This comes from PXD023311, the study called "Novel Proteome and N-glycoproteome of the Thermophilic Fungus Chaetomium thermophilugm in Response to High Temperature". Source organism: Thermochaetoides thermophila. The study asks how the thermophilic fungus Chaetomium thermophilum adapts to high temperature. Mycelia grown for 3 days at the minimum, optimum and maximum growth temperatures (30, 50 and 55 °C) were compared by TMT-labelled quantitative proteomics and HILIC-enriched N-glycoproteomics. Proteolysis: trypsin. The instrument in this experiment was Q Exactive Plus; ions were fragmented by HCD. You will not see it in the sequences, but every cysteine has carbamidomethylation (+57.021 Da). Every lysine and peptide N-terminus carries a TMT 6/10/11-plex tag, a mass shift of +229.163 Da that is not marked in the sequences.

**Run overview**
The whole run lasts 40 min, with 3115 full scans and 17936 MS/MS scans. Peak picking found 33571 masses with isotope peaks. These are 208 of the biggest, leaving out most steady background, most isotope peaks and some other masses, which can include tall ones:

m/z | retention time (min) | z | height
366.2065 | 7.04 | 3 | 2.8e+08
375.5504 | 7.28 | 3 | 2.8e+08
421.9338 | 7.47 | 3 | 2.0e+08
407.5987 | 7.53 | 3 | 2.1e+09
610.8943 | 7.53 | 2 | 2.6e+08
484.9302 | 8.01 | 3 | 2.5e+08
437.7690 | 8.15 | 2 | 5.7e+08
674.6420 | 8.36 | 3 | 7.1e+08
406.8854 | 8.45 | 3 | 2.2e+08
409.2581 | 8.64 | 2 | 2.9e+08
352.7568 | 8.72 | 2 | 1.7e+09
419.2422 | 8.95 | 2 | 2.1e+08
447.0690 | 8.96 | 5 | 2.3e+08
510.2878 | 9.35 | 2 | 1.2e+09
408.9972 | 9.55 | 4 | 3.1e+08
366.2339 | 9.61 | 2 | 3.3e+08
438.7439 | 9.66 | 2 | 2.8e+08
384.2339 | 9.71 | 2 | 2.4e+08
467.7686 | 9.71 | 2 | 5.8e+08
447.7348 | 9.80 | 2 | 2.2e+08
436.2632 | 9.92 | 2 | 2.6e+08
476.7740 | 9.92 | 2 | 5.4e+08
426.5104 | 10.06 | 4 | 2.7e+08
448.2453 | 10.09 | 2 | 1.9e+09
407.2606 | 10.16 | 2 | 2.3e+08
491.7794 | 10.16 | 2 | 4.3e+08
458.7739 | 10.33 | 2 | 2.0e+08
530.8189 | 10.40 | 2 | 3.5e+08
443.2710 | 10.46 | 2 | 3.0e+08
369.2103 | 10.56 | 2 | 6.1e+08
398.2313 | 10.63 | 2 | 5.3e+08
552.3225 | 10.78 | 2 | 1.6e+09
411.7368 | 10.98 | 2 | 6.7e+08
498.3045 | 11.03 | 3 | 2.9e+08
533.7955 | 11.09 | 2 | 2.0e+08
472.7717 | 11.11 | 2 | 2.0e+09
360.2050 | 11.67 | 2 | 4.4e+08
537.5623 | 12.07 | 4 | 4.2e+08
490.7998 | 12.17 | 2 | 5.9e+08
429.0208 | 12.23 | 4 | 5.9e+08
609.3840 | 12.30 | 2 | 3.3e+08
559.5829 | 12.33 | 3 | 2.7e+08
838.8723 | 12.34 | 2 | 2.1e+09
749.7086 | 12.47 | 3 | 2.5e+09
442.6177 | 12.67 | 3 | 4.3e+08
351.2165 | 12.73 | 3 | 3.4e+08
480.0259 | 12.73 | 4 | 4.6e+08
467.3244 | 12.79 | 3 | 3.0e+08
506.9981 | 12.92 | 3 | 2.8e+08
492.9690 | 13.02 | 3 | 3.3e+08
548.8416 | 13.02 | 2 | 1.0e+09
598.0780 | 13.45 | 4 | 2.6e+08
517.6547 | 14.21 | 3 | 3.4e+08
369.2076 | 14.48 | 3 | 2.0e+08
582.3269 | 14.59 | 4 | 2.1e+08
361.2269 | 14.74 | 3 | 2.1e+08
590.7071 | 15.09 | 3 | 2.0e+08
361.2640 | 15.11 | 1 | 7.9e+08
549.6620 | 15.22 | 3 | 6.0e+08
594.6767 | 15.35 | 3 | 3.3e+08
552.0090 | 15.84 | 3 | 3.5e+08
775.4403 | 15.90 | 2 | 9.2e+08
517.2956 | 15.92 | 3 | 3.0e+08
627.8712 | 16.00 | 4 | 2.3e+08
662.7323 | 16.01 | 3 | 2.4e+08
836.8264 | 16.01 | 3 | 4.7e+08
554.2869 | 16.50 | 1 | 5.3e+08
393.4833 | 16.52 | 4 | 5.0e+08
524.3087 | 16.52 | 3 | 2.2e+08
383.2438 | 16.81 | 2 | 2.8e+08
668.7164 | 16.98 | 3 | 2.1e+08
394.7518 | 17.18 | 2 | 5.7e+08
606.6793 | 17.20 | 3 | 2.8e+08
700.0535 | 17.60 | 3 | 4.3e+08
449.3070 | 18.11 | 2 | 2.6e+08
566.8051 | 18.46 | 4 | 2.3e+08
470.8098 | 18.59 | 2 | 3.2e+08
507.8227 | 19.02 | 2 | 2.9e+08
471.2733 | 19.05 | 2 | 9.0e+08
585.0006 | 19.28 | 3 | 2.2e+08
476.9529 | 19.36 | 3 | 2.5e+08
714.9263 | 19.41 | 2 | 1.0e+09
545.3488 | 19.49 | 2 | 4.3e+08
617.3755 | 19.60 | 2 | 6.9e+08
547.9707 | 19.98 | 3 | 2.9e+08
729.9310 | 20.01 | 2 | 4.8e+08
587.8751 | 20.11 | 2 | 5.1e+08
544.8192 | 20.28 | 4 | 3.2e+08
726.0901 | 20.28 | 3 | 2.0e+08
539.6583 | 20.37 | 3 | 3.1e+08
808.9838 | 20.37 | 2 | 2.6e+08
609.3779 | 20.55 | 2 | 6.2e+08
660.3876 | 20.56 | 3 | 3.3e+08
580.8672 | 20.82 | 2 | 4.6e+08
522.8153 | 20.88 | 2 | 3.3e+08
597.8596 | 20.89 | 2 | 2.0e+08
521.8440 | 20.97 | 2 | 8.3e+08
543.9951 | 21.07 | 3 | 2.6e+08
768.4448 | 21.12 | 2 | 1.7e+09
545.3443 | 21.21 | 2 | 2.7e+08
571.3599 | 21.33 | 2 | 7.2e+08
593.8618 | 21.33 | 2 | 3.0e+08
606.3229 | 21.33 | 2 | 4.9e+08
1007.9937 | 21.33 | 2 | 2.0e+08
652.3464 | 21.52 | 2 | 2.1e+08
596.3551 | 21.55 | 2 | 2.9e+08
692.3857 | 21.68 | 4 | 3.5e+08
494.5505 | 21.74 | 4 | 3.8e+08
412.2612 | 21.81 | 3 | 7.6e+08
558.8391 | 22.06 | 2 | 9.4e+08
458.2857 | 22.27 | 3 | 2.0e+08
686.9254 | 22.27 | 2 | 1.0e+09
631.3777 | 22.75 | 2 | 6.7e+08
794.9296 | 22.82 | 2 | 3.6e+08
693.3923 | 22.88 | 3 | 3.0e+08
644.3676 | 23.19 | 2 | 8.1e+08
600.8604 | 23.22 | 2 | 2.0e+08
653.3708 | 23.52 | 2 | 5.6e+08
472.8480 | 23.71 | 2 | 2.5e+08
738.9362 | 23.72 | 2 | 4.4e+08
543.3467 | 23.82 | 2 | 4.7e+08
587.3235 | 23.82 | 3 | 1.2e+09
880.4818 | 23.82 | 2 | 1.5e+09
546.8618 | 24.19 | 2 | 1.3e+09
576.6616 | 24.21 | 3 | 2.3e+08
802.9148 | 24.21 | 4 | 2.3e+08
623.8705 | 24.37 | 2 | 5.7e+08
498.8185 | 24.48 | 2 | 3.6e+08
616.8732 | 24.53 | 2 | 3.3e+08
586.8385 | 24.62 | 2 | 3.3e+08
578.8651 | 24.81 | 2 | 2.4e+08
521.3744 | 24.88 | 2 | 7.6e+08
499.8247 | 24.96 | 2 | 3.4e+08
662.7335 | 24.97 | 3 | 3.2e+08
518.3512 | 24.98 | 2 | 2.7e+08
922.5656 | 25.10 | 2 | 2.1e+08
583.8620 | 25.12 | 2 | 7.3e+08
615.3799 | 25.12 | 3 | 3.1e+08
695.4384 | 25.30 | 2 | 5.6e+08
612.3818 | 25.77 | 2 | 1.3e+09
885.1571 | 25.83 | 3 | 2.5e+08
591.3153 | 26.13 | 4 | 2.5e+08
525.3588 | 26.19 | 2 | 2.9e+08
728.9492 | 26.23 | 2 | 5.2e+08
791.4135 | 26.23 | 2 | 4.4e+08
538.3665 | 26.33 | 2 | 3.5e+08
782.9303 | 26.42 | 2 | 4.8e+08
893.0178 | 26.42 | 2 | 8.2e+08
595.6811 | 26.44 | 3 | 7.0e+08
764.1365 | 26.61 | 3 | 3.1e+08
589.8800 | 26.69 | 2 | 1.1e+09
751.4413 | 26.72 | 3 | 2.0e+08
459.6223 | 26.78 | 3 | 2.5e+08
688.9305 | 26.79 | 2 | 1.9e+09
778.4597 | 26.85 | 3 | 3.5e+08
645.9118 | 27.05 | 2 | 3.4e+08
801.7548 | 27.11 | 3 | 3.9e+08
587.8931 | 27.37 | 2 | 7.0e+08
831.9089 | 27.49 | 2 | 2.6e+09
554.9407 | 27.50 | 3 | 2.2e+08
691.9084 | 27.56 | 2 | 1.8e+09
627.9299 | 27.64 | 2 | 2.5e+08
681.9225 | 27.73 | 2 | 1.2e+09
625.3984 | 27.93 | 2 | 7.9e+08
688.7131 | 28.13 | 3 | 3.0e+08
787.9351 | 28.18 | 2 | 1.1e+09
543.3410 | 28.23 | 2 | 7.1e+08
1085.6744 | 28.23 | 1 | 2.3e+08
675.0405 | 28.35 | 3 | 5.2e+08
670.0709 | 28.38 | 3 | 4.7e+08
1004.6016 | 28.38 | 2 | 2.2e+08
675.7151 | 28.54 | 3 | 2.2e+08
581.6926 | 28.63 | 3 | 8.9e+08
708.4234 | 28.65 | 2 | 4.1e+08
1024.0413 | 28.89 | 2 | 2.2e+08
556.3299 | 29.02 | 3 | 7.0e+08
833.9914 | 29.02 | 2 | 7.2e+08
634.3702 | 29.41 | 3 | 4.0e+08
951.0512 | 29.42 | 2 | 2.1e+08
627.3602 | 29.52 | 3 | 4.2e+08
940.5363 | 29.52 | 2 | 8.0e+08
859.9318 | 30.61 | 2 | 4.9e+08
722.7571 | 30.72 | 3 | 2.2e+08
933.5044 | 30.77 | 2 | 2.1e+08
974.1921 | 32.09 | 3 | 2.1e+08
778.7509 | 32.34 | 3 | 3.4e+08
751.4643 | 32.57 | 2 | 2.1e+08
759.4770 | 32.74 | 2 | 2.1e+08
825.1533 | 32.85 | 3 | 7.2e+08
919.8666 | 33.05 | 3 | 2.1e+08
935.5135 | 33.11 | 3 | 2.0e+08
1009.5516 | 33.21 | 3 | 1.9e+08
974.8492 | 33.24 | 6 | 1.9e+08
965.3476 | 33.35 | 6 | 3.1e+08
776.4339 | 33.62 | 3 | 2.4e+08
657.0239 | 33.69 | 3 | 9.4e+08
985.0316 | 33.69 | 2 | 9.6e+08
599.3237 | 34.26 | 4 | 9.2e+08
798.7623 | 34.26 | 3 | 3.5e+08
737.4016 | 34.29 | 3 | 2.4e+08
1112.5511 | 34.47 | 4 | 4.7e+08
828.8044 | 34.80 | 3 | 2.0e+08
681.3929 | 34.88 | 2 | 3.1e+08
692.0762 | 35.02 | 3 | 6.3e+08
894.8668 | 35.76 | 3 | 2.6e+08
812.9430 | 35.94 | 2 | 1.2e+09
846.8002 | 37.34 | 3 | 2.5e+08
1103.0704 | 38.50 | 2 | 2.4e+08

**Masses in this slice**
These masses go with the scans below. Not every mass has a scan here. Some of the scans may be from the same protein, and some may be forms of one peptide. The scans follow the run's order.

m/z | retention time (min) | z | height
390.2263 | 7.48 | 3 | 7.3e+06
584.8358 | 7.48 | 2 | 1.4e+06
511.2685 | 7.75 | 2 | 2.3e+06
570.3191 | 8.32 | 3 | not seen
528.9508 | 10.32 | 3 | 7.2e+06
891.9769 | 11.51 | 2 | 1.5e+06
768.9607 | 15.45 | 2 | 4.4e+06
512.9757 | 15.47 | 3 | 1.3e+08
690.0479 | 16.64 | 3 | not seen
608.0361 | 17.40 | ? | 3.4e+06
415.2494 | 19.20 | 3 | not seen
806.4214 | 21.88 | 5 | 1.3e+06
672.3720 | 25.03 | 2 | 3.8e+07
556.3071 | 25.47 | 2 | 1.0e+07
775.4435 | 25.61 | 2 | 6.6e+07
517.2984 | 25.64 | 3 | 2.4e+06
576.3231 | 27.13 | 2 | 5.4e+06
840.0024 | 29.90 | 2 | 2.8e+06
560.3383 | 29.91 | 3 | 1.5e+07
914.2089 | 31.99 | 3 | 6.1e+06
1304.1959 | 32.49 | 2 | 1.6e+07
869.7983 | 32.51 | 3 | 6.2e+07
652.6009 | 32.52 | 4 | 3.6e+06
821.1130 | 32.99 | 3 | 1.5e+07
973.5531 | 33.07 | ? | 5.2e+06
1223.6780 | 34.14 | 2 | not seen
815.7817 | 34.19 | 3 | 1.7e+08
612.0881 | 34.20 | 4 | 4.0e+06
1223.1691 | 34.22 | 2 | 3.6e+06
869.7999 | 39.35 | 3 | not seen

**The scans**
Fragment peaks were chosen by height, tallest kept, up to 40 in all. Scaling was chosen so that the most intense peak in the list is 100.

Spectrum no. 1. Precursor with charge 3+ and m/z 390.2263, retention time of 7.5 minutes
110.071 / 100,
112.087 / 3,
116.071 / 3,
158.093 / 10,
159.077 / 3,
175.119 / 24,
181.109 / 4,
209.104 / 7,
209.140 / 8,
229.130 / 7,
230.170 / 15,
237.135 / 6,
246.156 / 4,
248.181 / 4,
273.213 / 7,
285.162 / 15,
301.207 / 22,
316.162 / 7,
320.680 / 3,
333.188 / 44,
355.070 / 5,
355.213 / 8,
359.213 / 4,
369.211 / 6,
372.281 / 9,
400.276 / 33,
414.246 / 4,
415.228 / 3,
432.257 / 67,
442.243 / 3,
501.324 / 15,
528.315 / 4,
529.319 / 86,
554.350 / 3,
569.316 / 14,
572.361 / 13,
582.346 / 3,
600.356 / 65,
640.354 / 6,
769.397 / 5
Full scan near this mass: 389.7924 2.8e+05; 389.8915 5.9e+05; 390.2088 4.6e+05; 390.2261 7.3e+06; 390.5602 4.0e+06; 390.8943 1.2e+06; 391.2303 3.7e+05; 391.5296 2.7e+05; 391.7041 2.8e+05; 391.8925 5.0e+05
Peaks accounted for: y1 +R at 175.119, y2 +A at 246.156, y3 +S at 333.188, y4 +V at 432.257, y5 +H at 569.316, y5++ at 285.162, y6 +A at 640.354, y6++ at 320.680, y7 +E at 769.397, b1 +A at 301.207, b2 +V at 400.276, b3 +E at 529.319, b4 +A at 600.356, b5++ +H at 369.211, y1-NH3 at 158.093, y2-NH3 at 229.130, y3-NH3 at 316.162, y4-H2O at 414.246, y4-NH3 at 415.228, b4-H2O at 582.346, a1 at 273.213, a2 at 372.281, a3 at 501.324, a4 at 572.361, int(SA) at 159.077, int(AH-CO) at 181.109, int(AH) at 209.104, int(HV-CO) at 209.140, int(HV) at 237.135, imm(H) at 110.071, imm(R-NH3) at 112.087, whole tag at 230.170
Proposed sequence: AVEAHVSAR
Assignment confidence: confident, 99%

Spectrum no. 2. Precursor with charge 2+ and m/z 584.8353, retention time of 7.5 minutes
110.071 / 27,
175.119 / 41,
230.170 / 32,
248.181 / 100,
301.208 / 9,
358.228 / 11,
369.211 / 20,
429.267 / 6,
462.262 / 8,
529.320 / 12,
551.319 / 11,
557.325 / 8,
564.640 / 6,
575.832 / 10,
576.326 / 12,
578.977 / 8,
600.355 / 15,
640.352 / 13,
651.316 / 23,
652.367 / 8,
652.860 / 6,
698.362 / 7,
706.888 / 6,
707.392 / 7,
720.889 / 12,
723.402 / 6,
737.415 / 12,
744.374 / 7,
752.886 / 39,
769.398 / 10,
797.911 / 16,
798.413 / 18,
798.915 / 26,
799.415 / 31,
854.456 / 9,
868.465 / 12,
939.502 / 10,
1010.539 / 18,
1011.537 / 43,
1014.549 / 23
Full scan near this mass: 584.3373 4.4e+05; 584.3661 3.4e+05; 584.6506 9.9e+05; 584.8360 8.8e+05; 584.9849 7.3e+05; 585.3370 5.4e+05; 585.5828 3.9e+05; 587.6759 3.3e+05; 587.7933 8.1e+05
Same neutral mass as scan 1, in a different charge state and at about the same time. Shared peaks include scan 1's b1, b3, b4, b5++, y1, y6 and y7.
Peaks accounted for: y1 +R at 175.119, y6 at 640.352, y7 +E at 769.398, y8 +V at 868.465, b1 +A at 301.208, b3 +VE at 529.320, b4 +A at 600.355, b5 +H at 737.415, b5++ at 369.211, b7++ +VS at 462.262, parent-H2O++ at 575.832, parent-NH3++ at 576.326, imm(H) at 110.071, whole tag at 230.170
Proposed sequence: AVEAHVSAR
Assignment confidence: confident, 99%

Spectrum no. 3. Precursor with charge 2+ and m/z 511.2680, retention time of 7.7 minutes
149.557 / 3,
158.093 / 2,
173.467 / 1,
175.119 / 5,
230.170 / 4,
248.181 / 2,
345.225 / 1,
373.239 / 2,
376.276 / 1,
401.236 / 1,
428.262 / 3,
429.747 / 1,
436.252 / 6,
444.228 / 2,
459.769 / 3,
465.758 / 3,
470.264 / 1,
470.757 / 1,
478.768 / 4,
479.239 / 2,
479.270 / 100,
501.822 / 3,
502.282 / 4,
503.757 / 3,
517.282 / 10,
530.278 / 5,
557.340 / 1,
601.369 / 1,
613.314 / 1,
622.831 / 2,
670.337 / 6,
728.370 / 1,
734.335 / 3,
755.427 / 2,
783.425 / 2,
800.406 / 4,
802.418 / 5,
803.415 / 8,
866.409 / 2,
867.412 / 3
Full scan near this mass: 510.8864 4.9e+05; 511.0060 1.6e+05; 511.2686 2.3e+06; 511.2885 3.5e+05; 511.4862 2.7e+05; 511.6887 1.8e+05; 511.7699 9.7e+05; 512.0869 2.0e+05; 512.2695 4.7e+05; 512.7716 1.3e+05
Peaks accounted for: y1 +R at 175.119, y3 +GL at 345.225, b2 +GN at 401.236, b3 +E at 530.278, b5 +M(+15.99)G at 734.335, y1-NH3 at 158.093, y4-CH4SO at 428.262, b4-CH4SO at 613.314, b5-CH4SO at 670.337, b6-CH4SO at 783.425, a2 at 373.239, a3 at 502.282, parent-CH4SO++ at 479.270, whole tag at 230.170
Proposed sequence: GNEM(+15.99)GLR
Assignment confidence: probable, 90%

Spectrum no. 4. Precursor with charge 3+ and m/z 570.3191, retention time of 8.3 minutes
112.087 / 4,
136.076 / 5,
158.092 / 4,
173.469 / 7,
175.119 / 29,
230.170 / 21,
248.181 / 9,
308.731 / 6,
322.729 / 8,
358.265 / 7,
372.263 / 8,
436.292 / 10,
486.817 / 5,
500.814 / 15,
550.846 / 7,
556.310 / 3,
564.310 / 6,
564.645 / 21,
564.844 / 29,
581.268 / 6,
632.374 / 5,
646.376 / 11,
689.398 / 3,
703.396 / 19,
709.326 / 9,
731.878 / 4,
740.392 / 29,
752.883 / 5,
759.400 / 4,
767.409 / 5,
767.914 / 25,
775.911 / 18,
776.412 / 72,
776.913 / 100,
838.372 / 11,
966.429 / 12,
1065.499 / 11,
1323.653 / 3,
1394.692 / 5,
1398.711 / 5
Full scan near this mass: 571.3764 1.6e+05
Peaks accounted for: nothing assigned
Proposed sequence: none found

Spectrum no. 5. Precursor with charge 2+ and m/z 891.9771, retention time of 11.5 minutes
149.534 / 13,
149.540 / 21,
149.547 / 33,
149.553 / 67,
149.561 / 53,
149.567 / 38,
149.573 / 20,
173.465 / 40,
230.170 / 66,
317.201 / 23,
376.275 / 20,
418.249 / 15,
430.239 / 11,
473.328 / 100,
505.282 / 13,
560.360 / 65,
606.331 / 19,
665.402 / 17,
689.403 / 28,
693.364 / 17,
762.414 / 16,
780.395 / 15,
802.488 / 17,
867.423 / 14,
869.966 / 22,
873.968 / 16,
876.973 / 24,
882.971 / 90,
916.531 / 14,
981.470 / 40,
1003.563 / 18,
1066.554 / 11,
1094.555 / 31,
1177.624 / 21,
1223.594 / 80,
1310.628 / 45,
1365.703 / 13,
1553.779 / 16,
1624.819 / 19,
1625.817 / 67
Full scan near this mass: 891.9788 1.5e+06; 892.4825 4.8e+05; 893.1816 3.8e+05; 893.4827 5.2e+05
Peaks accounted for: nothing assigned
Proposed sequence: none found

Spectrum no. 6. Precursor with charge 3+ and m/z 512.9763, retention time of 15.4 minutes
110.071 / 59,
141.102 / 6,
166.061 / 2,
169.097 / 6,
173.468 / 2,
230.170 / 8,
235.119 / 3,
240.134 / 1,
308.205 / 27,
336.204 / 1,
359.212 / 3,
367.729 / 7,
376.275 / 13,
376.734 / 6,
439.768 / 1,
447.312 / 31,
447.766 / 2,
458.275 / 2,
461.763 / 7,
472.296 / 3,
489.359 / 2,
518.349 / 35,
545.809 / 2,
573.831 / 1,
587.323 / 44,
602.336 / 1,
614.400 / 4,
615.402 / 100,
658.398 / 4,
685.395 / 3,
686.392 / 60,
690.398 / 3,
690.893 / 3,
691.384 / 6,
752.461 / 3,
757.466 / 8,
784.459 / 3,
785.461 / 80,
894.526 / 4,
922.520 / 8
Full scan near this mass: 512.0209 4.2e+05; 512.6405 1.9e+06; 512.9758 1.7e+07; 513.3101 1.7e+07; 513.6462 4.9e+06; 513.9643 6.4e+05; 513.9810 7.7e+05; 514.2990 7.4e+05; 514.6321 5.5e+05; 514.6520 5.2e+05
Peaks accounted for: y1 +K at 376.275, y2 +A at 447.312, y3 +A at 518.349, y4 +P at 615.402, y4++ at 308.205, y5 +H at 752.461, y5++ at 376.734, b1 +E at 359.212, b2 +L at 472.296, b3 +D at 587.323, b4 +V at 686.392, b5 +V at 785.461, b6 +H at 922.520, b6++ at 461.763, b8++ +PA at 545.809, a4 at 658.398, a5 at 757.466, a6 at 894.526, int(PA-CO) at 141.102, int(PA) at 169.097, int(HP) at 235.119, int(PAA) at 240.134, int(VVH) at 336.204, imm(H) at 110.071, whole tag at 230.170
Proposed sequence: ELDVVHPAAK
Assignment confidence: confident, 99%

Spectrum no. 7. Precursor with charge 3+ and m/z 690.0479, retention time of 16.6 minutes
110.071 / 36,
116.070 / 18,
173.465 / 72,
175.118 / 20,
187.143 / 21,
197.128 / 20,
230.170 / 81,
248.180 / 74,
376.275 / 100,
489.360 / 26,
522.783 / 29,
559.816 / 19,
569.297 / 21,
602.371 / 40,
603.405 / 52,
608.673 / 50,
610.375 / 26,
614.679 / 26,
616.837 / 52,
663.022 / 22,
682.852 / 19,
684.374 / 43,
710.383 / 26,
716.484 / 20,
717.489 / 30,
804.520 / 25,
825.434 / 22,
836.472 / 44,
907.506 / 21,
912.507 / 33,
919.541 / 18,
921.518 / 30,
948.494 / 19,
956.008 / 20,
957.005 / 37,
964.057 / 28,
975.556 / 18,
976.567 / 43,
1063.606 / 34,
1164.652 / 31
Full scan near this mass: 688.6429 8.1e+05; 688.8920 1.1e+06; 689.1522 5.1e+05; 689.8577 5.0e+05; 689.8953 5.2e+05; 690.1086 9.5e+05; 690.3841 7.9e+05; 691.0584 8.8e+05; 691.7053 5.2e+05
Peaks accounted for: y1 +K at 376.275, y3 +FS at 610.375, y5 +PE at 836.472, b5++ at 559.816, b6++ +N at 616.837, parent-NH3+++ at 684.374, whole tag at 230.170
Proposed sequence: KICEENPEFSK
Assignment confidence: probable, 90%

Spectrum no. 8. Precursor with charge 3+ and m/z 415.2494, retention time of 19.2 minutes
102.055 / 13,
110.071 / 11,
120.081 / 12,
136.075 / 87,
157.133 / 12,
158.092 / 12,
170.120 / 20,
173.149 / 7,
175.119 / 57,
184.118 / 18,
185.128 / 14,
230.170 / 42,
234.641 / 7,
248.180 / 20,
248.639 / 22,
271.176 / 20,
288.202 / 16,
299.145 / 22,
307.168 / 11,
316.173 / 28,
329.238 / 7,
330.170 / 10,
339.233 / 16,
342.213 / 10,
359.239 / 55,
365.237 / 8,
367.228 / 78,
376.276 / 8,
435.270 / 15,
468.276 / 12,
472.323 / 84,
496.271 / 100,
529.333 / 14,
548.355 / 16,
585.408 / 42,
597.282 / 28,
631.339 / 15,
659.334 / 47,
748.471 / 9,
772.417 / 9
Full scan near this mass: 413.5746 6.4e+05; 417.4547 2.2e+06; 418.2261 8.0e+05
Peaks accounted for: y1 +R at 175.119, y2 +I at 288.202, y3 +A at 359.239, y4 +L at 472.323, y5 +L at 585.408, y6 +Y at 748.471, b1 +H at 367.228, b1++ at 184.118, b2 +E at 496.271, b2++ at 248.639, b3 +Y at 659.334, b3++ at 330.170, b4 +L at 772.417, y1-NH3 at 158.092, y2-NH3 at 271.176, y3-NH3 at 342.213, a1 at 339.233, a2 at 468.276, a3 at 631.339, int(LA-CO) at 157.133, int(LA) at 185.128, imm(E) at 102.055, imm(H) at 110.071, imm(Y) at 136.075, whole tag at 230.170
Proposed sequence: HEYLLAIR
Assignment confidence: confident, 99%

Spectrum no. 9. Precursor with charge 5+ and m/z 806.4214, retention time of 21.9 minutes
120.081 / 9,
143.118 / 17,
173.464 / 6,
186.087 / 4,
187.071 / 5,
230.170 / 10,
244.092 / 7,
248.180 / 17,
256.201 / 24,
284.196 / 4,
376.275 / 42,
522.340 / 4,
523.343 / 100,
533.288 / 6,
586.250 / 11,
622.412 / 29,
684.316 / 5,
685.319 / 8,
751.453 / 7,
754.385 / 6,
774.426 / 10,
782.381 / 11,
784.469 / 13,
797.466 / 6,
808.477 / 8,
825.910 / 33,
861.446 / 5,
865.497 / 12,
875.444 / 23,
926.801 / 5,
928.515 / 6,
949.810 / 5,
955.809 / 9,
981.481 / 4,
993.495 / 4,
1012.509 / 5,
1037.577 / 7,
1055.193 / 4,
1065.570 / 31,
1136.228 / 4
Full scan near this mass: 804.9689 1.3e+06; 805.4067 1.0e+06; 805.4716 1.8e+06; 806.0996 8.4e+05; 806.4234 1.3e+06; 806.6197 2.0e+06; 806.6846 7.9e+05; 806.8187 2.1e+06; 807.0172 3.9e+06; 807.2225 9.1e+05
Peaks accounted for: nothing assigned
Proposed sequence: not identified

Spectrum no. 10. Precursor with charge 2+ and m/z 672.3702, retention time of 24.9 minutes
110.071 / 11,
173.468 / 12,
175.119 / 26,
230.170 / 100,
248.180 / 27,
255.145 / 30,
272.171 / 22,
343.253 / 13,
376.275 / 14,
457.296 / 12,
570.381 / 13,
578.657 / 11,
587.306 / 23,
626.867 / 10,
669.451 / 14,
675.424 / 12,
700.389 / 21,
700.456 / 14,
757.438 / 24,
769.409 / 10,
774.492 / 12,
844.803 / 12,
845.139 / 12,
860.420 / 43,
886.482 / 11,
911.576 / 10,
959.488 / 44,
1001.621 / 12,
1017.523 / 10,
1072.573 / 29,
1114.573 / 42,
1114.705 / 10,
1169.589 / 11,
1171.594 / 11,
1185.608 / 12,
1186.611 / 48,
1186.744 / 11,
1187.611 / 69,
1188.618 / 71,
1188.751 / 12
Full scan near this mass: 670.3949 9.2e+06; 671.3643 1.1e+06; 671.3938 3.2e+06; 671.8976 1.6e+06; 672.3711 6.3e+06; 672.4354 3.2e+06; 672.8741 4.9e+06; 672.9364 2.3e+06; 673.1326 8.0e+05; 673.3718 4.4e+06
Peaks accounted for: y1 +R at 175.119, y2 +P at 272.171, y6 at 757.438, y7 +E at 886.482, y8 +M at 1017.523, b3 +PME at 587.306, b4 +I at 700.389, b5 +C at 860.420, b6 +V at 959.488, b7 +I at 1072.573, y2-NH3 at 255.145, whole tag at 230.170
Proposed sequence: PMEICVIPR
Assignment confidence: confident, 99%

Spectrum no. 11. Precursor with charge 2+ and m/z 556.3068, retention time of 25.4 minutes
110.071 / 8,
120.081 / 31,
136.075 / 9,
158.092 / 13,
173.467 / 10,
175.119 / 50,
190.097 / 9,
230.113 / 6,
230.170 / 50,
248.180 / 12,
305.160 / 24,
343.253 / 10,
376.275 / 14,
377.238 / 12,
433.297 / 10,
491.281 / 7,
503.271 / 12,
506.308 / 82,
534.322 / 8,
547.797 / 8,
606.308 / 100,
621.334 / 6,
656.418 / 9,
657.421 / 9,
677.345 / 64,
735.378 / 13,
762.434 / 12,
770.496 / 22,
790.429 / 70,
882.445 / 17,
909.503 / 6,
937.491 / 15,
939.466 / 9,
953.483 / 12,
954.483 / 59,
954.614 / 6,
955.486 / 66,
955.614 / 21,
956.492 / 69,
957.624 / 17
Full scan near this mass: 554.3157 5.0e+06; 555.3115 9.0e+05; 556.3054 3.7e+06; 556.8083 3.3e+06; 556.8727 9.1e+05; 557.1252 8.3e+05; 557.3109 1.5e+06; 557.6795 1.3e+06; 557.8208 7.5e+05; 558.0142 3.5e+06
Peaks accounted for: y1 +R at 175.119, y4 +ALF at 506.308, y5 +N(+0.98) at 621.334, y6 +N at 735.378, b1 +F at 377.238, b2 +N at 491.281, b3 +N(+0.98) at 606.308, b4 +A at 677.345, b5 +L at 790.429, b6 +F at 937.491, y1-NH3 at 158.092, y2-NH3 at 305.160, a5 at 762.434, a6 at 909.503, parent-NH3++ at 547.797, imm(F) at 120.081, whole tag at 230.170
Proposed sequence: FNN(+0.98)ALFR
Assignment confidence: confident, 99%

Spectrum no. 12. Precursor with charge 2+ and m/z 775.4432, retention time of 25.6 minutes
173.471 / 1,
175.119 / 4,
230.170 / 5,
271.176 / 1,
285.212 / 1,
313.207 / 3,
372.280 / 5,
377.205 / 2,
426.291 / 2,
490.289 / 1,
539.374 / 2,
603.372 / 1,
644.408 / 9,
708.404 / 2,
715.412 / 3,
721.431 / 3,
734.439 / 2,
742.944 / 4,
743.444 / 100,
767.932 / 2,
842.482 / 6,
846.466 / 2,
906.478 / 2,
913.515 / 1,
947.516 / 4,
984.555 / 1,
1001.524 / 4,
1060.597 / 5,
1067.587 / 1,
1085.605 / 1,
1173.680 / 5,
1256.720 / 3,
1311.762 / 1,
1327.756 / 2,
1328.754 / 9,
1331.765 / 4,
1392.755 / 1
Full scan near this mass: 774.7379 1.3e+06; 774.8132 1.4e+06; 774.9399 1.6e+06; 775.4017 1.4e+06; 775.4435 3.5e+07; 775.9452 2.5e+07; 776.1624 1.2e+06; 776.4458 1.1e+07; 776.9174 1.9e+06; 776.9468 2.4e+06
Peaks accounted for: y1 +R at 175.119, y6 at 644.408, y8 +SD at 846.466, y9 +T at 947.516, y10 +L at 1060.597, y11 +I at 1173.680, b1 +M(+15.99) at 377.205, b2 +I at 490.289, b3 +L at 603.372, b6 +TSD at 906.478, y2-NH3 at 271.176, b2-CH4SO at 426.291, b3-CH4SO at 539.374, b6-CH4SO at 842.482, b7-CH4SO at 913.515, b8-CH4SO at 984.555, b9-CH4SO at 1085.605, b11-CH4SO at 1311.762, parent-CH4SO++ at 743.444, whole tag at 230.170
Proposed sequence: M(+15.99)ILTSDAATILR
Assignment confidence: confident, 99%

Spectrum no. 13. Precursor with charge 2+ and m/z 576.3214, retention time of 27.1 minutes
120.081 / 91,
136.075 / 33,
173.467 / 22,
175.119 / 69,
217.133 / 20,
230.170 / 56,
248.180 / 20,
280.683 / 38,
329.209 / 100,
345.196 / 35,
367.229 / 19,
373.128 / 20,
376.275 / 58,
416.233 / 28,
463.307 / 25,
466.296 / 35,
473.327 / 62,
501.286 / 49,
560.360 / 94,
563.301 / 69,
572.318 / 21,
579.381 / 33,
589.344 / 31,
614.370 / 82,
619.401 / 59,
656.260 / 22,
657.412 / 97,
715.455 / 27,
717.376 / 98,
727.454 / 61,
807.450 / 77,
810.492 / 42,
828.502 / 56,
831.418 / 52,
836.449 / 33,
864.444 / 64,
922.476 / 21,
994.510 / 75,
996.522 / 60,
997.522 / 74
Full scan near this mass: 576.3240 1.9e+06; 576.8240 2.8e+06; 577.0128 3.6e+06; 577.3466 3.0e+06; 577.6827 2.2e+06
Peaks accounted for: y1 +R at 175.119, y5 at 589.344, y7 +AF at 807.450, b1 +D at 345.196, b2 +A at 416.233, b3 +F at 563.301, b5 +PG at 717.376, b6 +F at 864.444, y5-NH3 at 572.318, a6 at 836.449, imm(F) at 120.081, whole tag at 230.170
Proposed sequence: DAFPGFLR
Assignment confidence: confident, 99%
Probably co-isolated: AAEILTPFPPSK (3+, m/z 577.01): y1 at 376.275, y2 at 463.307, b3 at 501.286, y3 at 560.360, b4 at 614.370, y4 at 657.412, b5 at 727.454, b6 at 828.502

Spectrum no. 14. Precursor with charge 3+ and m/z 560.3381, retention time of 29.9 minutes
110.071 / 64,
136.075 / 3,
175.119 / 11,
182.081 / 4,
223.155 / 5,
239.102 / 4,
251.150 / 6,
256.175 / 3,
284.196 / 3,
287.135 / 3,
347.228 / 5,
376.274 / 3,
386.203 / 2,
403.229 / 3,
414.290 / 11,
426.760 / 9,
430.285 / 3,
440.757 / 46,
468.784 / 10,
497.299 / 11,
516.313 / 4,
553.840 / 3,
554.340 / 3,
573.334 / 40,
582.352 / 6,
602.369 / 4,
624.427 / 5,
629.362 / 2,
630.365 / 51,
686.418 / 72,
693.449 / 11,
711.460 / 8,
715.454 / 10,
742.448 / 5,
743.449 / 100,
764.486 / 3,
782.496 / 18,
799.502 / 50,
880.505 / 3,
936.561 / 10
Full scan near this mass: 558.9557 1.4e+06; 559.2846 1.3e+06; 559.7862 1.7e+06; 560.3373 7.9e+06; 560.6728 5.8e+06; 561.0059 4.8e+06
Peaks accounted for: y1 +R at 175.119, y3 +VE at 403.229, y4 +I at 516.313, y5 +G at 573.334, y6 +L at 686.418, y7 +L at 799.502, y8 +H at 936.561, y8++ at 468.784, b2 +TV at 430.285, b4 +EA at 630.365, b5 +L at 743.449, b6 +H at 880.505, b6++ at 440.757, b7++ +L at 497.299, b8++ +L at 553.840, b9++ +G at 582.352, y2-NH3 at 287.135, y3-NH3 at 386.203, a4 at 602.369, a5 at 715.454, parent-H2O+++ at 554.340, int(LH-CO) at 223.155, int(LH) at 251.150, int(LLG) at 284.196, imm(H) at 110.071
Proposed sequence: TVEALHLLGIVER
Assignment confidence: confident, 99%

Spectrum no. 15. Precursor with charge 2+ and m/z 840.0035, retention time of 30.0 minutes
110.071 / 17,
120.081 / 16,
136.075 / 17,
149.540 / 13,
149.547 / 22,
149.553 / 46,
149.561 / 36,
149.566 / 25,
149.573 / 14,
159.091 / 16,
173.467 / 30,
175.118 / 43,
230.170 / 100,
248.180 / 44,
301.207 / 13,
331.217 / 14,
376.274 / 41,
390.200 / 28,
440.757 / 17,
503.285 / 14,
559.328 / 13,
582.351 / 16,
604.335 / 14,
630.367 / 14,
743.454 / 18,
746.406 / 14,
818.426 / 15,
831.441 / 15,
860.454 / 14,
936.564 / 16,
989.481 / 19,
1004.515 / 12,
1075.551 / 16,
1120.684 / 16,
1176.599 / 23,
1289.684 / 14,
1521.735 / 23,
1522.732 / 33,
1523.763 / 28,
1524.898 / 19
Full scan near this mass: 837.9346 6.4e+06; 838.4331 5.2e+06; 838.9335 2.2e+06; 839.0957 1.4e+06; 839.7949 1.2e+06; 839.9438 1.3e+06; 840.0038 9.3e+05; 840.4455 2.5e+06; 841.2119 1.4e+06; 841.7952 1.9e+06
Same neutral mass as scan 14, in a different charge state and at about the same time. Shared peaks include scan 14's b4, b5, b6++, b9++, y1 and y8.
Peaks accounted for: y1 +R at 175.118, y8 at 936.564, y10 +AL at 1120.684, b1 +T at 331.217, b3 +VE at 559.328, b4 +A at 630.367, b5 +L at 743.454, b6++ +H at 440.757, b9++ +LLG at 582.351, imm(H) at 110.071, whole tag at 230.170
Proposed sequence: TVEALHLLGIVER
Assignment confidence: confident, 99%

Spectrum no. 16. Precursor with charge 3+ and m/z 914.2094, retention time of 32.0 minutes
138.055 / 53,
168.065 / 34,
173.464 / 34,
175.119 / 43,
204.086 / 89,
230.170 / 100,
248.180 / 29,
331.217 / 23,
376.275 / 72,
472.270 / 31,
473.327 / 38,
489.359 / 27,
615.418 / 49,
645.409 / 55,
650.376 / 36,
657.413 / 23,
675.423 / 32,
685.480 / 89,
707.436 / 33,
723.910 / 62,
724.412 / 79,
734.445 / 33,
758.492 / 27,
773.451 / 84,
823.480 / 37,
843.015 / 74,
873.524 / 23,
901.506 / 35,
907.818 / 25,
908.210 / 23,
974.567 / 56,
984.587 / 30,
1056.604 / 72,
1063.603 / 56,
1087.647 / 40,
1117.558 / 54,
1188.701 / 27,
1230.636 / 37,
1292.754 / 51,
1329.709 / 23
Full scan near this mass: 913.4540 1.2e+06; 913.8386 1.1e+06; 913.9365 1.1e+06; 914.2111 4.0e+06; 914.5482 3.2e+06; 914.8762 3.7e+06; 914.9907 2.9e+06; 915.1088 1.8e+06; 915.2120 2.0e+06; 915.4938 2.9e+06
Peaks accounted for: y1 +R at 175.119, y5 at 615.418, y10 at 1056.604, y11++ +K at 707.436, y16++ at 984.587, b1 +T at 331.217, b5 at 773.451, b11++ at 843.015, b16++ at 1063.603, parent-H2O+++ at 908.210, whole tag at 230.170
Proposed sequence: TLTLDQLALEKPTGAN(+0.98)TLLLR
Assignment confidence: probable, 90%

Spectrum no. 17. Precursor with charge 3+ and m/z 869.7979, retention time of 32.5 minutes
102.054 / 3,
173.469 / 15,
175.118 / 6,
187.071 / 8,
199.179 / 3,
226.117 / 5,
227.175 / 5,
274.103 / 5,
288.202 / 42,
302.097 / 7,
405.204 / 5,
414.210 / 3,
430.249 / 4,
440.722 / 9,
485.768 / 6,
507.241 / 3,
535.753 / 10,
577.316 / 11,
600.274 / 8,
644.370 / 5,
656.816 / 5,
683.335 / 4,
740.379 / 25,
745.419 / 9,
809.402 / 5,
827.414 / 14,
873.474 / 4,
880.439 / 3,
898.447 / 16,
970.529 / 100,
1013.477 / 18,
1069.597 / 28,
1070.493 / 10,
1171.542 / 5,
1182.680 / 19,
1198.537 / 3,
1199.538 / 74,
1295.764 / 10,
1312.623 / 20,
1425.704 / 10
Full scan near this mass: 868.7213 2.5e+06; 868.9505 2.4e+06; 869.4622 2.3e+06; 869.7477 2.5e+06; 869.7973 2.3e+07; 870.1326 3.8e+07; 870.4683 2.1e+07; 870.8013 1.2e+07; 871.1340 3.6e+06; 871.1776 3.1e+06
Peaks accounted for: y1 +R at 175.118, y2 +I at 288.202, y6 at 644.370, y7 +T at 745.419, y8 +Q at 873.474, y9 +P at 970.529, y9++ at 485.768, y10 +V at 1069.597, y11 +I at 1182.680, y12 +L at 1295.764, b2 +EA at 430.249, b3 +F at 577.316, b4 +Y at 740.379, b5 +S at 827.414, b6 +A at 898.447, b7 +D at 1013.477, b8 +G at 1070.493, b9 +E at 1199.538, b10 +I at 1312.623, b11 +L at 1425.704, b5-H2O at 809.402, b6-H2O at 880.439, a9 at 1171.542, int(AD) at 187.071, int(IL-CO) at 199.179, int(PQ) at 226.117, int(IL) at 227.175, int(SAD) at 274.103, int(DGE) at 302.097, imm(E) at 102.054
Proposed sequence: EAFYSADGEILIVPQTGALDIR
Assignment confidence: confident, 99%

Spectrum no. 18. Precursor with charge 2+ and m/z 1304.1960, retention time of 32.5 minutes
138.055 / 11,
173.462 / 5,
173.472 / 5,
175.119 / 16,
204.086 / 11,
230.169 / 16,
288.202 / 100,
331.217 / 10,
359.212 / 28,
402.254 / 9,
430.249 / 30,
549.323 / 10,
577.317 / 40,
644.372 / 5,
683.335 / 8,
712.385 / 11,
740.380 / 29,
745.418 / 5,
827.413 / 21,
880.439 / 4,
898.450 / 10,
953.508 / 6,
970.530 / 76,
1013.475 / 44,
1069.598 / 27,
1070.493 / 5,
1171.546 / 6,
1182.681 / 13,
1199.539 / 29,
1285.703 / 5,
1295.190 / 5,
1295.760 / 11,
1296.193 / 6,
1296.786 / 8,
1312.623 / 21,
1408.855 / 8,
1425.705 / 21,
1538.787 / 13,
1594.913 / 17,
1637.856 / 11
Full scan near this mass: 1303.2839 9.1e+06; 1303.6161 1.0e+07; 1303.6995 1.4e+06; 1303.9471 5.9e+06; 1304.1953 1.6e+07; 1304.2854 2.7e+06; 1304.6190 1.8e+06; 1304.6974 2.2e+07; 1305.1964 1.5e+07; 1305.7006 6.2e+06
Same neutral mass as scan 17, in a different charge state and at about the same time. Recurring here: that scan's y1, y2, y6, y7, y9, y10, y11 and y12.
Peaks accounted for: y1 +R at 175.119, y2 +I at 288.202, y6 at 644.372, y7 +T at 745.418, y9 +PQ at 970.530, y10 +V at 1069.598, y11 +I at 1182.681, y12 +L at 1295.760, y13 +I at 1408.855, y15 +GE at 1594.913, b1 +E at 359.212, b2 +A at 430.249, b3 +F at 577.317, b4 +Y at 740.380, b5 +S at 827.413, b6 +A at 898.450, b7 +D at 1013.475, b8 +G at 1070.493, b9 +E at 1199.539, b10 +I at 1312.623, b11 +L at 1425.705, b12 +I at 1538.787, b13 +V at 1637.856, y9-NH3 at 953.508, b6-H2O at 880.439, a1 at 331.217, a2 at 402.254, a3 at 549.323, a4 at 712.385, a9 at 1171.546, parent-H2O++ at 1295.190, whole tag at 230.169
Proposed sequence: EAFYSADGEILIVPQTGALDIR
Assignment confidence: confident, 99%

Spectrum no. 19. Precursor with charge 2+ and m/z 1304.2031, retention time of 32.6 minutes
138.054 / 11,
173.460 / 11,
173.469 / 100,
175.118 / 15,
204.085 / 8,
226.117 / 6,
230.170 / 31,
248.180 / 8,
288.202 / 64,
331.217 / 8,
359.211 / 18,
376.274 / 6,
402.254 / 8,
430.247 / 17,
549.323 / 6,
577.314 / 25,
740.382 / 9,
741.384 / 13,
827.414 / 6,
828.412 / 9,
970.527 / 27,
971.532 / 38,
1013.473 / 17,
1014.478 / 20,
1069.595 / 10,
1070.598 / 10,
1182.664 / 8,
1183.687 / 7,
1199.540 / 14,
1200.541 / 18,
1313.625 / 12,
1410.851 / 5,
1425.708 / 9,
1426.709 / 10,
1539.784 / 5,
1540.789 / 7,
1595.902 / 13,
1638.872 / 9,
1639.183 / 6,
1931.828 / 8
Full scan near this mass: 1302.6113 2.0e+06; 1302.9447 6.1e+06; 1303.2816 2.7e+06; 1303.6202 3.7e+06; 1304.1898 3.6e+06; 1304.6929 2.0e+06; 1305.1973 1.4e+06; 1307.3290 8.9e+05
The same precursor as scan 18 and at about the same time. Shared peaks include that scan's b7, b9, b11, y1, y2, y9, y10 and y11.
Peaks accounted for: y1 +R at 175.118, y2 +I at 288.202, y9 at 970.527, y10 +V at 1069.595, y11 +I at 1182.664, b1 +E at 359.211, b2 +A at 430.247, b3 +F at 577.314, b4 +Y at 740.382, b5 +S at 827.414, b7 +AD at 1013.473, b9 +GE at 1199.540, b11 +IL at 1425.708, a1 at 331.217, a2 at 402.254, a3 at 549.323, int(PQ) at 226.117, whole tag at 230.170, b7 isotope at 1014.478, y10 isotope at 1070.598, b9 isotope at 1200.541, b11 isotope at 1426.709
Proposed sequence: EAFYSADGEILIVPQTGALDIR
Assignment confidence: probable, 90%

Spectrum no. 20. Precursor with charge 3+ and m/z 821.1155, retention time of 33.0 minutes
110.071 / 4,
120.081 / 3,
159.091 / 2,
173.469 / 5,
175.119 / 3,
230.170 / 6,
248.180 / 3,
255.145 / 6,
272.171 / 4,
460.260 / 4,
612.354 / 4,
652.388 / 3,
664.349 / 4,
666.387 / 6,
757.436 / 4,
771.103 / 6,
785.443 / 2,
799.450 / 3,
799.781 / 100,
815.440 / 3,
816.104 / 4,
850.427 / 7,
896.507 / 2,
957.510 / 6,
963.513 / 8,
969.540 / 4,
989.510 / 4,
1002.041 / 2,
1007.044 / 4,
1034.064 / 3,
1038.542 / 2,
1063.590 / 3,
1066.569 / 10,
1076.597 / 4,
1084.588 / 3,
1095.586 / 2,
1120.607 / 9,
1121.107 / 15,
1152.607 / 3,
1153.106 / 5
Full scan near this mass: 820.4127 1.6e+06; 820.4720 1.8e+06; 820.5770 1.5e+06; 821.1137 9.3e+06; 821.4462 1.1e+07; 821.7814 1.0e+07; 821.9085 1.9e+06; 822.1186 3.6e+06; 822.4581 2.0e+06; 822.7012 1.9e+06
Against scan 10, this peptide measures about 1117.60 Da heavier. The peaks in common include scan 10's y1, y2 and y6.
Peaks accounted for: y1 +R at 175.119, y2 +P at 272.171, y6 at 757.436, b2 +TE at 460.260, b4 +FG at 664.349, b5 +W at 850.427, b6 +L at 963.513, b7 +L at 1076.597, b9++ +VR at 666.387, b14++ at 989.510, b16++ +VI at 1095.586, y2-NH3 at 255.145, y9-CH4SO at 1066.569, parent-CH4SO+++ at 799.781, parent-NH3+++ at 815.440, imm(F) at 120.081, imm(W) at 159.091, whole tag at 230.170
Proposed sequence: TEFGWLLVRPM(+15.99)EICVIPR
Assignment confidence: confident, 99%

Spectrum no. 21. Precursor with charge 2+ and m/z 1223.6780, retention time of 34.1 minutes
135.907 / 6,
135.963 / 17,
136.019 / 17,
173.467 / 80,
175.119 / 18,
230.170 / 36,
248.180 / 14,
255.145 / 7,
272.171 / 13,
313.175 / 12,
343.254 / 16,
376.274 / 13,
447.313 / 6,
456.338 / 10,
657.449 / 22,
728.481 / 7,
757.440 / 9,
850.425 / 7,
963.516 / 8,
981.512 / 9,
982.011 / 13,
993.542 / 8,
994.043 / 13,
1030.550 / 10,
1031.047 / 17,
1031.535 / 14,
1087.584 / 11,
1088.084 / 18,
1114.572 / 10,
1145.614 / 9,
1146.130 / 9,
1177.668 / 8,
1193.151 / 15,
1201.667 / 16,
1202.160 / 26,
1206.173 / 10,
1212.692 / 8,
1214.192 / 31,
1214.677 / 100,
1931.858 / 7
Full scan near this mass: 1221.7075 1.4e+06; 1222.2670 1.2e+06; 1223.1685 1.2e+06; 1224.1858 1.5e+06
Peaks accounted for: y1 +R at 175.119, y2 +P at 272.171, y6 at 757.440, y9 +PME at 1114.572, y16++ at 993.542, b5 at 850.425, b6 +L at 963.516, b14++ at 981.512, b15++ +V at 1031.047, b16++ +I at 1087.584, y2-NH3 at 255.145, whole tag at 230.170, b14++ isotope at 982.011, y16++ isotope at 994.043, b16++ isotope at 1088.084
Proposed sequence: TEFGWLLVRPMEICVIPR selected as M+1
Assignment confidence: probable, 90%

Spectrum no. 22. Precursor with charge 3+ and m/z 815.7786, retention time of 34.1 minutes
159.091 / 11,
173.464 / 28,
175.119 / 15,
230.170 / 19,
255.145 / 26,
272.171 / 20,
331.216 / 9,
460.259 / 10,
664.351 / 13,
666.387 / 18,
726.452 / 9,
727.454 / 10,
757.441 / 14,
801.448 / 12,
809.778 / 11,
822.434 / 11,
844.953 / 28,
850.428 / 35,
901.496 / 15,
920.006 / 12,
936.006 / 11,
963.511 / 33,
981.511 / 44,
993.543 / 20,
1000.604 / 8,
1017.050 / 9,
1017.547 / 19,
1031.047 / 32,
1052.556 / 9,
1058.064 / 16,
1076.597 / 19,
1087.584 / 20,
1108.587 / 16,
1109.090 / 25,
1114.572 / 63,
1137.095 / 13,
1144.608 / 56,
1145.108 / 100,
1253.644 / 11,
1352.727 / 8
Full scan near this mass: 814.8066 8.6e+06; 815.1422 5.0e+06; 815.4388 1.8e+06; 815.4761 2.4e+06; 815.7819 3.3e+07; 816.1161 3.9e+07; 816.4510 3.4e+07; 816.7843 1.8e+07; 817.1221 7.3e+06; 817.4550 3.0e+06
Relative to scan 20, this peptide measures about 16.01 Da lighter. Recurring here: that scan's b4, b5, b6, b7, b9++, y1, y2 and y6. Moved by the same mass, divided by the ion's charge: that scan's b14++ to 981.511, b16++ to 1087.584.
Peaks accounted for: y1 +R at 175.119, y2 +P at 272.171, y6 at 757.441, y9 +PME at 1114.572, y15++ at 920.006, y16++ +F at 993.543, y17++ +E at 1058.064, b1 +T at 331.216, b2 +E at 460.259, b4 +FG at 664.351, b5 +W at 850.428, b6 +L at 963.511, b7 +L at 1076.597, b9++ +VR at 666.387, b12++ +PME at 844.953, b13++ +I at 901.496, b14++ +C at 981.511, b15++ +V at 1031.047, b16++ +I at 1087.584, y2-NH3 at 255.145, y10-NH3 at 1253.644, y11-NH3 at 1352.727, a5 at 822.434, parent-H2O+++ at 809.778, imm(W) at 159.091, whole tag at 230.170
Proposed sequence: TEFGWLLVRPMEICVIPR
Assignment confidence: confident, 99%

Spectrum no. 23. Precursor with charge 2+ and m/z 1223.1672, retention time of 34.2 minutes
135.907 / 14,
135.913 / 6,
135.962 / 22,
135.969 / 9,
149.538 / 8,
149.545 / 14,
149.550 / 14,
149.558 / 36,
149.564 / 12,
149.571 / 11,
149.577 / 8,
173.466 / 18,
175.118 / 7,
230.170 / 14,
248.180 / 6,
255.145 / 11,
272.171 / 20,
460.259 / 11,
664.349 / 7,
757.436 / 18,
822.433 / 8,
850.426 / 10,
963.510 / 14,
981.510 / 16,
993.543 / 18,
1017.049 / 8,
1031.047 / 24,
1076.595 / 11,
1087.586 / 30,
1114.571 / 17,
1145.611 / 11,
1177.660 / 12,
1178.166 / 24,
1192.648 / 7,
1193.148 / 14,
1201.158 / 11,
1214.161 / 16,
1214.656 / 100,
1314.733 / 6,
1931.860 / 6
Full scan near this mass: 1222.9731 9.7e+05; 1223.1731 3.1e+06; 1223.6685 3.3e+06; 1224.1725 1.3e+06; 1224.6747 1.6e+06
The same neutral mass as scan 22, at another charge and at about the same time. Recurring here: scan 22's b14++, b15++, b16++, y1, y2, y6, y9 and y16++.
Peaks accounted for: y1 +R at 175.118, y2 +P at 272.171, y6 at 757.436, y9 +PME at 1114.571, y16++ at 993.543, b2 +TE at 460.259, b4 +FG at 664.349, b5 +W at 850.426, b6 +L at 963.510, b7 +L at 1076.595, b14++ at 981.510, b15++ +V at 1031.047, b16++ +I at 1087.586, y2-NH3 at 255.145, b9-NH3 at 1314.733, a5 at 822.433, parent-H2O++ at 1214.161, parent-NH3++ at 1214.656, whole tag at 230.170
Proposed sequence: TEFGWLLVRPMEICVIPR
Assignment confidence: confident, 99%

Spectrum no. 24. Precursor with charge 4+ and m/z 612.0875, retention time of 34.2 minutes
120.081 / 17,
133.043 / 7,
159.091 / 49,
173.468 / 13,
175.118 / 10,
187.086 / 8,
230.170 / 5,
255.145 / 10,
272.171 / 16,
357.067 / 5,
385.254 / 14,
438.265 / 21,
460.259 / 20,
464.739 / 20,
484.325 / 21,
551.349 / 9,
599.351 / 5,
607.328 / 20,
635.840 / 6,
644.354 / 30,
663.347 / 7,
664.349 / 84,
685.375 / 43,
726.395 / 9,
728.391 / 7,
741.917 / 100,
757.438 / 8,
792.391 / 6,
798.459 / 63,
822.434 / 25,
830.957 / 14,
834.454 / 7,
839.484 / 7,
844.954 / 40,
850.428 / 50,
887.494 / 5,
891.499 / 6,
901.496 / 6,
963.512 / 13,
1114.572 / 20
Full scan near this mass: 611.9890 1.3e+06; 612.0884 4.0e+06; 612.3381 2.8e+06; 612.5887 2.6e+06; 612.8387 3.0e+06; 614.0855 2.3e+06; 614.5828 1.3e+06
Same neutral mass as scan 23, in a different charge state and at about the same time. Recurring here: scan 23's b2, b4, b5, b6, y1, y2, y6 and y9.
Peaks accounted for: y1 +R at 175.118, y2 +P at 272.171, y3 +I at 385.254, y4 +V at 484.325, y5 +C at 644.354, y6 +I at 757.438, y9 +PME at 1114.572, y10++ +R at 635.840, y11++ +V at 685.375, y12++ +L at 741.917, y13++ +L at 798.459, y14++ +W at 891.499, b2 +TE at 460.259, b3 +F at 607.328, b4 +G at 664.349, b5 +W at 850.428, b6 +L at 963.512, b12++ at 844.954, b13++ +I at 901.496, y2-NH3 at 255.145, a5 at 822.434, imm(F) at 120.081, imm(C(cam)) at 133.043, imm(W) at 159.091, whole tag at 230.170
Proposed sequence: TEFGWLLVRPMEICVIPR
Assignment confidence: confident, 99%

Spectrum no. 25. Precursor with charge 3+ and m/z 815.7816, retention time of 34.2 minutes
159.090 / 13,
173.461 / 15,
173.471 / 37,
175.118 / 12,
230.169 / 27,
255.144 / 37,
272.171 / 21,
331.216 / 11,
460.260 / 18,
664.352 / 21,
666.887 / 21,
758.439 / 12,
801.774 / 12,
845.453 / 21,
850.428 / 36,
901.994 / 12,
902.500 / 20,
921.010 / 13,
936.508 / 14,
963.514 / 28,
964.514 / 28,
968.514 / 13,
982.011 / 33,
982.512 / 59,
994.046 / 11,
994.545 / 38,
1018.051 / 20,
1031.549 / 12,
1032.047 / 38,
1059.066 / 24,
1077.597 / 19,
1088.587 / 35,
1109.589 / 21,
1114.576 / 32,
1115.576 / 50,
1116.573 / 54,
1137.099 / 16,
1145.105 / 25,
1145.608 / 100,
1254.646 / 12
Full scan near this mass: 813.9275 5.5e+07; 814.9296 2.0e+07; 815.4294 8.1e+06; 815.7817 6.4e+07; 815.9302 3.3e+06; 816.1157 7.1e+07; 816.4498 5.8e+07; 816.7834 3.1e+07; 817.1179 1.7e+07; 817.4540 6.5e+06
Same neutral mass as scan 24, at another charge and at about the same time. Shared peaks include that scan's b2, b4, b5, b6, y1, y2 and y9.
Peaks accounted for: y1 +R at 175.118, y2 +P at 272.171, y9 at 1114.576, b1 +T at 331.216, b2 +E at 460.260, b4 +FG at 664.352, b5 +W at 850.428, b6 +L at 963.514, y2-NH3 at 255.144, imm(W) at 159.090, whole tag at 230.169, b6 isotope at 964.514
Proposed sequence: TEFGWLLVRPMEICVIPR
Assignment confidence: probable, 90%

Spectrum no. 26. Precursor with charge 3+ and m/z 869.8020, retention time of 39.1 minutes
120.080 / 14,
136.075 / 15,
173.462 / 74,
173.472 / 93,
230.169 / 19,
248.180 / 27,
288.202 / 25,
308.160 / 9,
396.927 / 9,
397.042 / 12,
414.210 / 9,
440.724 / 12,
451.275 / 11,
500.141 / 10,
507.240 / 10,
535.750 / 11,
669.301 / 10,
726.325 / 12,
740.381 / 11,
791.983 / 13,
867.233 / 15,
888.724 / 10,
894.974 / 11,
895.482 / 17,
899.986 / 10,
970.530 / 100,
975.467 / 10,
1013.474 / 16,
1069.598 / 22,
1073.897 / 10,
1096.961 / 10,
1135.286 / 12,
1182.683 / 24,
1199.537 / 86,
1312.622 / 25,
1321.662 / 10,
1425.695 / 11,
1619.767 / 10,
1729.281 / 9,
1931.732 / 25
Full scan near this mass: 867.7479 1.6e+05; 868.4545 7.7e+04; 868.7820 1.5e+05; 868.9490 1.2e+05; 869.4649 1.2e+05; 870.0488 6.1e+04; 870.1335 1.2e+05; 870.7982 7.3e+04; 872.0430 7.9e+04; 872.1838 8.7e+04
The same neutral mass as scan 18, at another charge, but 7 min later. The peaks in common include that scan's b7, b9, b10, b11, y2, y9, y10 and y11.
Peaks accounted for: y2 +IR at 288.202, y9 at 970.530, y10 +V at 1069.598, y11 +I at 1182.683, b4 at 740.381, b7 +SAD at 1013.474, b9 +GE at 1199.537, b10 +I at 1312.622, b11 +L at 1425.695, imm(F) at 120.080, imm(Y) at 136.075, whole tag at 230.169
Proposed sequence: EAFYSADGEILIVPQTGALDIR
Assignment confidence: probable, 90%

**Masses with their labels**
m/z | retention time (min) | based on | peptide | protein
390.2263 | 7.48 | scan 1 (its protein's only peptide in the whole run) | AVEAHVSAR | Inositol-1-monophosphatase (G0S8K8) (rests on one peptide)
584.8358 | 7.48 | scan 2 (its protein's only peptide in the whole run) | AVEAHVSAR | Inositol-1-monophosphatase (G0S8K8) (rests on one peptide)
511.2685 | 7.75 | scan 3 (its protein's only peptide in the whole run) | GNEM(+15.99)GLR | Fumarylacetoacetase (G0S971) (rests on one peptide)
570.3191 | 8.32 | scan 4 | unlabelled | -
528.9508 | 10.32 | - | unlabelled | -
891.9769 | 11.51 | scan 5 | unlabelled | -
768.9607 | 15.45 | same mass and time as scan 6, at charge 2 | ELDVVHPAAK | T-complex protein 1 subunit theta-like protein (G0S6B5)
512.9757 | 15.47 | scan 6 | ELDVVHPAAK | T-complex protein 1 subunit theta-like protein (G0S6B5)
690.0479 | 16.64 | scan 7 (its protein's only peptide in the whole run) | KICEENPEFSK | SANT domain-containing protein (G0S219) (rests on one peptide)
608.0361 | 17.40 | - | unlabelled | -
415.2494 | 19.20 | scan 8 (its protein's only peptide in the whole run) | HEYLLAIR | Probable vacuolar protein sorting-associated protein 16 homolog (G0S6M7) (rests on one peptide)
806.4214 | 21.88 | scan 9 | unlabelled | -
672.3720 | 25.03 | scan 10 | PMEICVIPR | homogentisate 1,2-dioxygenase (G0S946)
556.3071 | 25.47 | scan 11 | FNN(+0.98)ALFR | homogentisate 1,2-dioxygenase (G0S946)
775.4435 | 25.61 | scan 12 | M(+15.99)ILTSDAATILR | T-complex protein 1 subunit theta-like protein (G0S6B5)
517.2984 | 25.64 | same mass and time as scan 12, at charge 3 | M(+15.99)ILTSDAATILR | T-complex protein 1 subunit theta-like protein (G0S6B5)
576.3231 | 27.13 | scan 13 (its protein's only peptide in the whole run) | DAFPGFLR | Putative bud site selection protein (G0SD67) (rests on one peptide)
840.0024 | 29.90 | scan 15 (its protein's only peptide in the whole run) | TVEALHLLGIVER | Putative mRNA decapping protein (G0S8A3) (rests on one peptide)
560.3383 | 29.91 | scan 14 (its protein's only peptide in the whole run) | TVEALHLLGIVER | Putative mRNA decapping protein (G0S8A3) (rests on one peptide)
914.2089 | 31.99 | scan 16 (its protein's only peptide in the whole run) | TLTLDQLALEKPTGAN(+0.98)TLLLR | Ribosomal protein L18-like protein (G0S9B5) (rests on one peptide)
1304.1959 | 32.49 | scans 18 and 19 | EAFYSADGEILIVPQTGALDIR | homogentisate 1,2-dioxygenase (G0S946)
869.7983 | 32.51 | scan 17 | EAFYSADGEILIVPQTGALDIR | homogentisate 1,2-dioxygenase (G0S946)
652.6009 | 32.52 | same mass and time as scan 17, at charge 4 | EAFYSADGEILIVPQTGALDIR | homogentisate 1,2-dioxygenase (G0S946)
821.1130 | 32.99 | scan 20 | TEFGWLLVRPM(+15.99)EICVIPR | homogentisate 1,2-dioxygenase (G0S946)
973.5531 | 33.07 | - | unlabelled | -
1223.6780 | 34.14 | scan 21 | TEFGWLLVRPMEICVIPR selected as M+1 | homogentisate 1,2-dioxygenase (G0S946)
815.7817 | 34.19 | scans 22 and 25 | TEFGWLLVRPMEICVIPR | homogentisate 1,2-dioxygenase (G0S946)
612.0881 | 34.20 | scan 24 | TEFGWLLVRPMEICVIPR | homogentisate 1,2-dioxygenase (G0S946)
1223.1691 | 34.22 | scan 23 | TEFGWLLVRPMEICVIPR | homogentisate 1,2-dioxygenase (G0S946)
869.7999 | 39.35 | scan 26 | EAFYSADGEILIVPQTGALDIR | homogentisate 1,2-dioxygenase (G0S946)

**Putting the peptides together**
- Scans 6 and 12: 2 peptides of T-complex protein 1 subunit theta-like protein (CTHT_0026160, G0S6B5, Chaetomium thermophilum). These scans cover residues 62-83 of its 547 residues.
- Scans 10, 11, 17, 18, 19, 20, 21, 22, 23, 24, 25 and 26: 4 peptides of homogentisate 1,2-dioxygenase (CTHT_0044520, G0S946, Chaetomium thermophilum). These scans cover residues 156-195 and 269-275 of its 471 residues.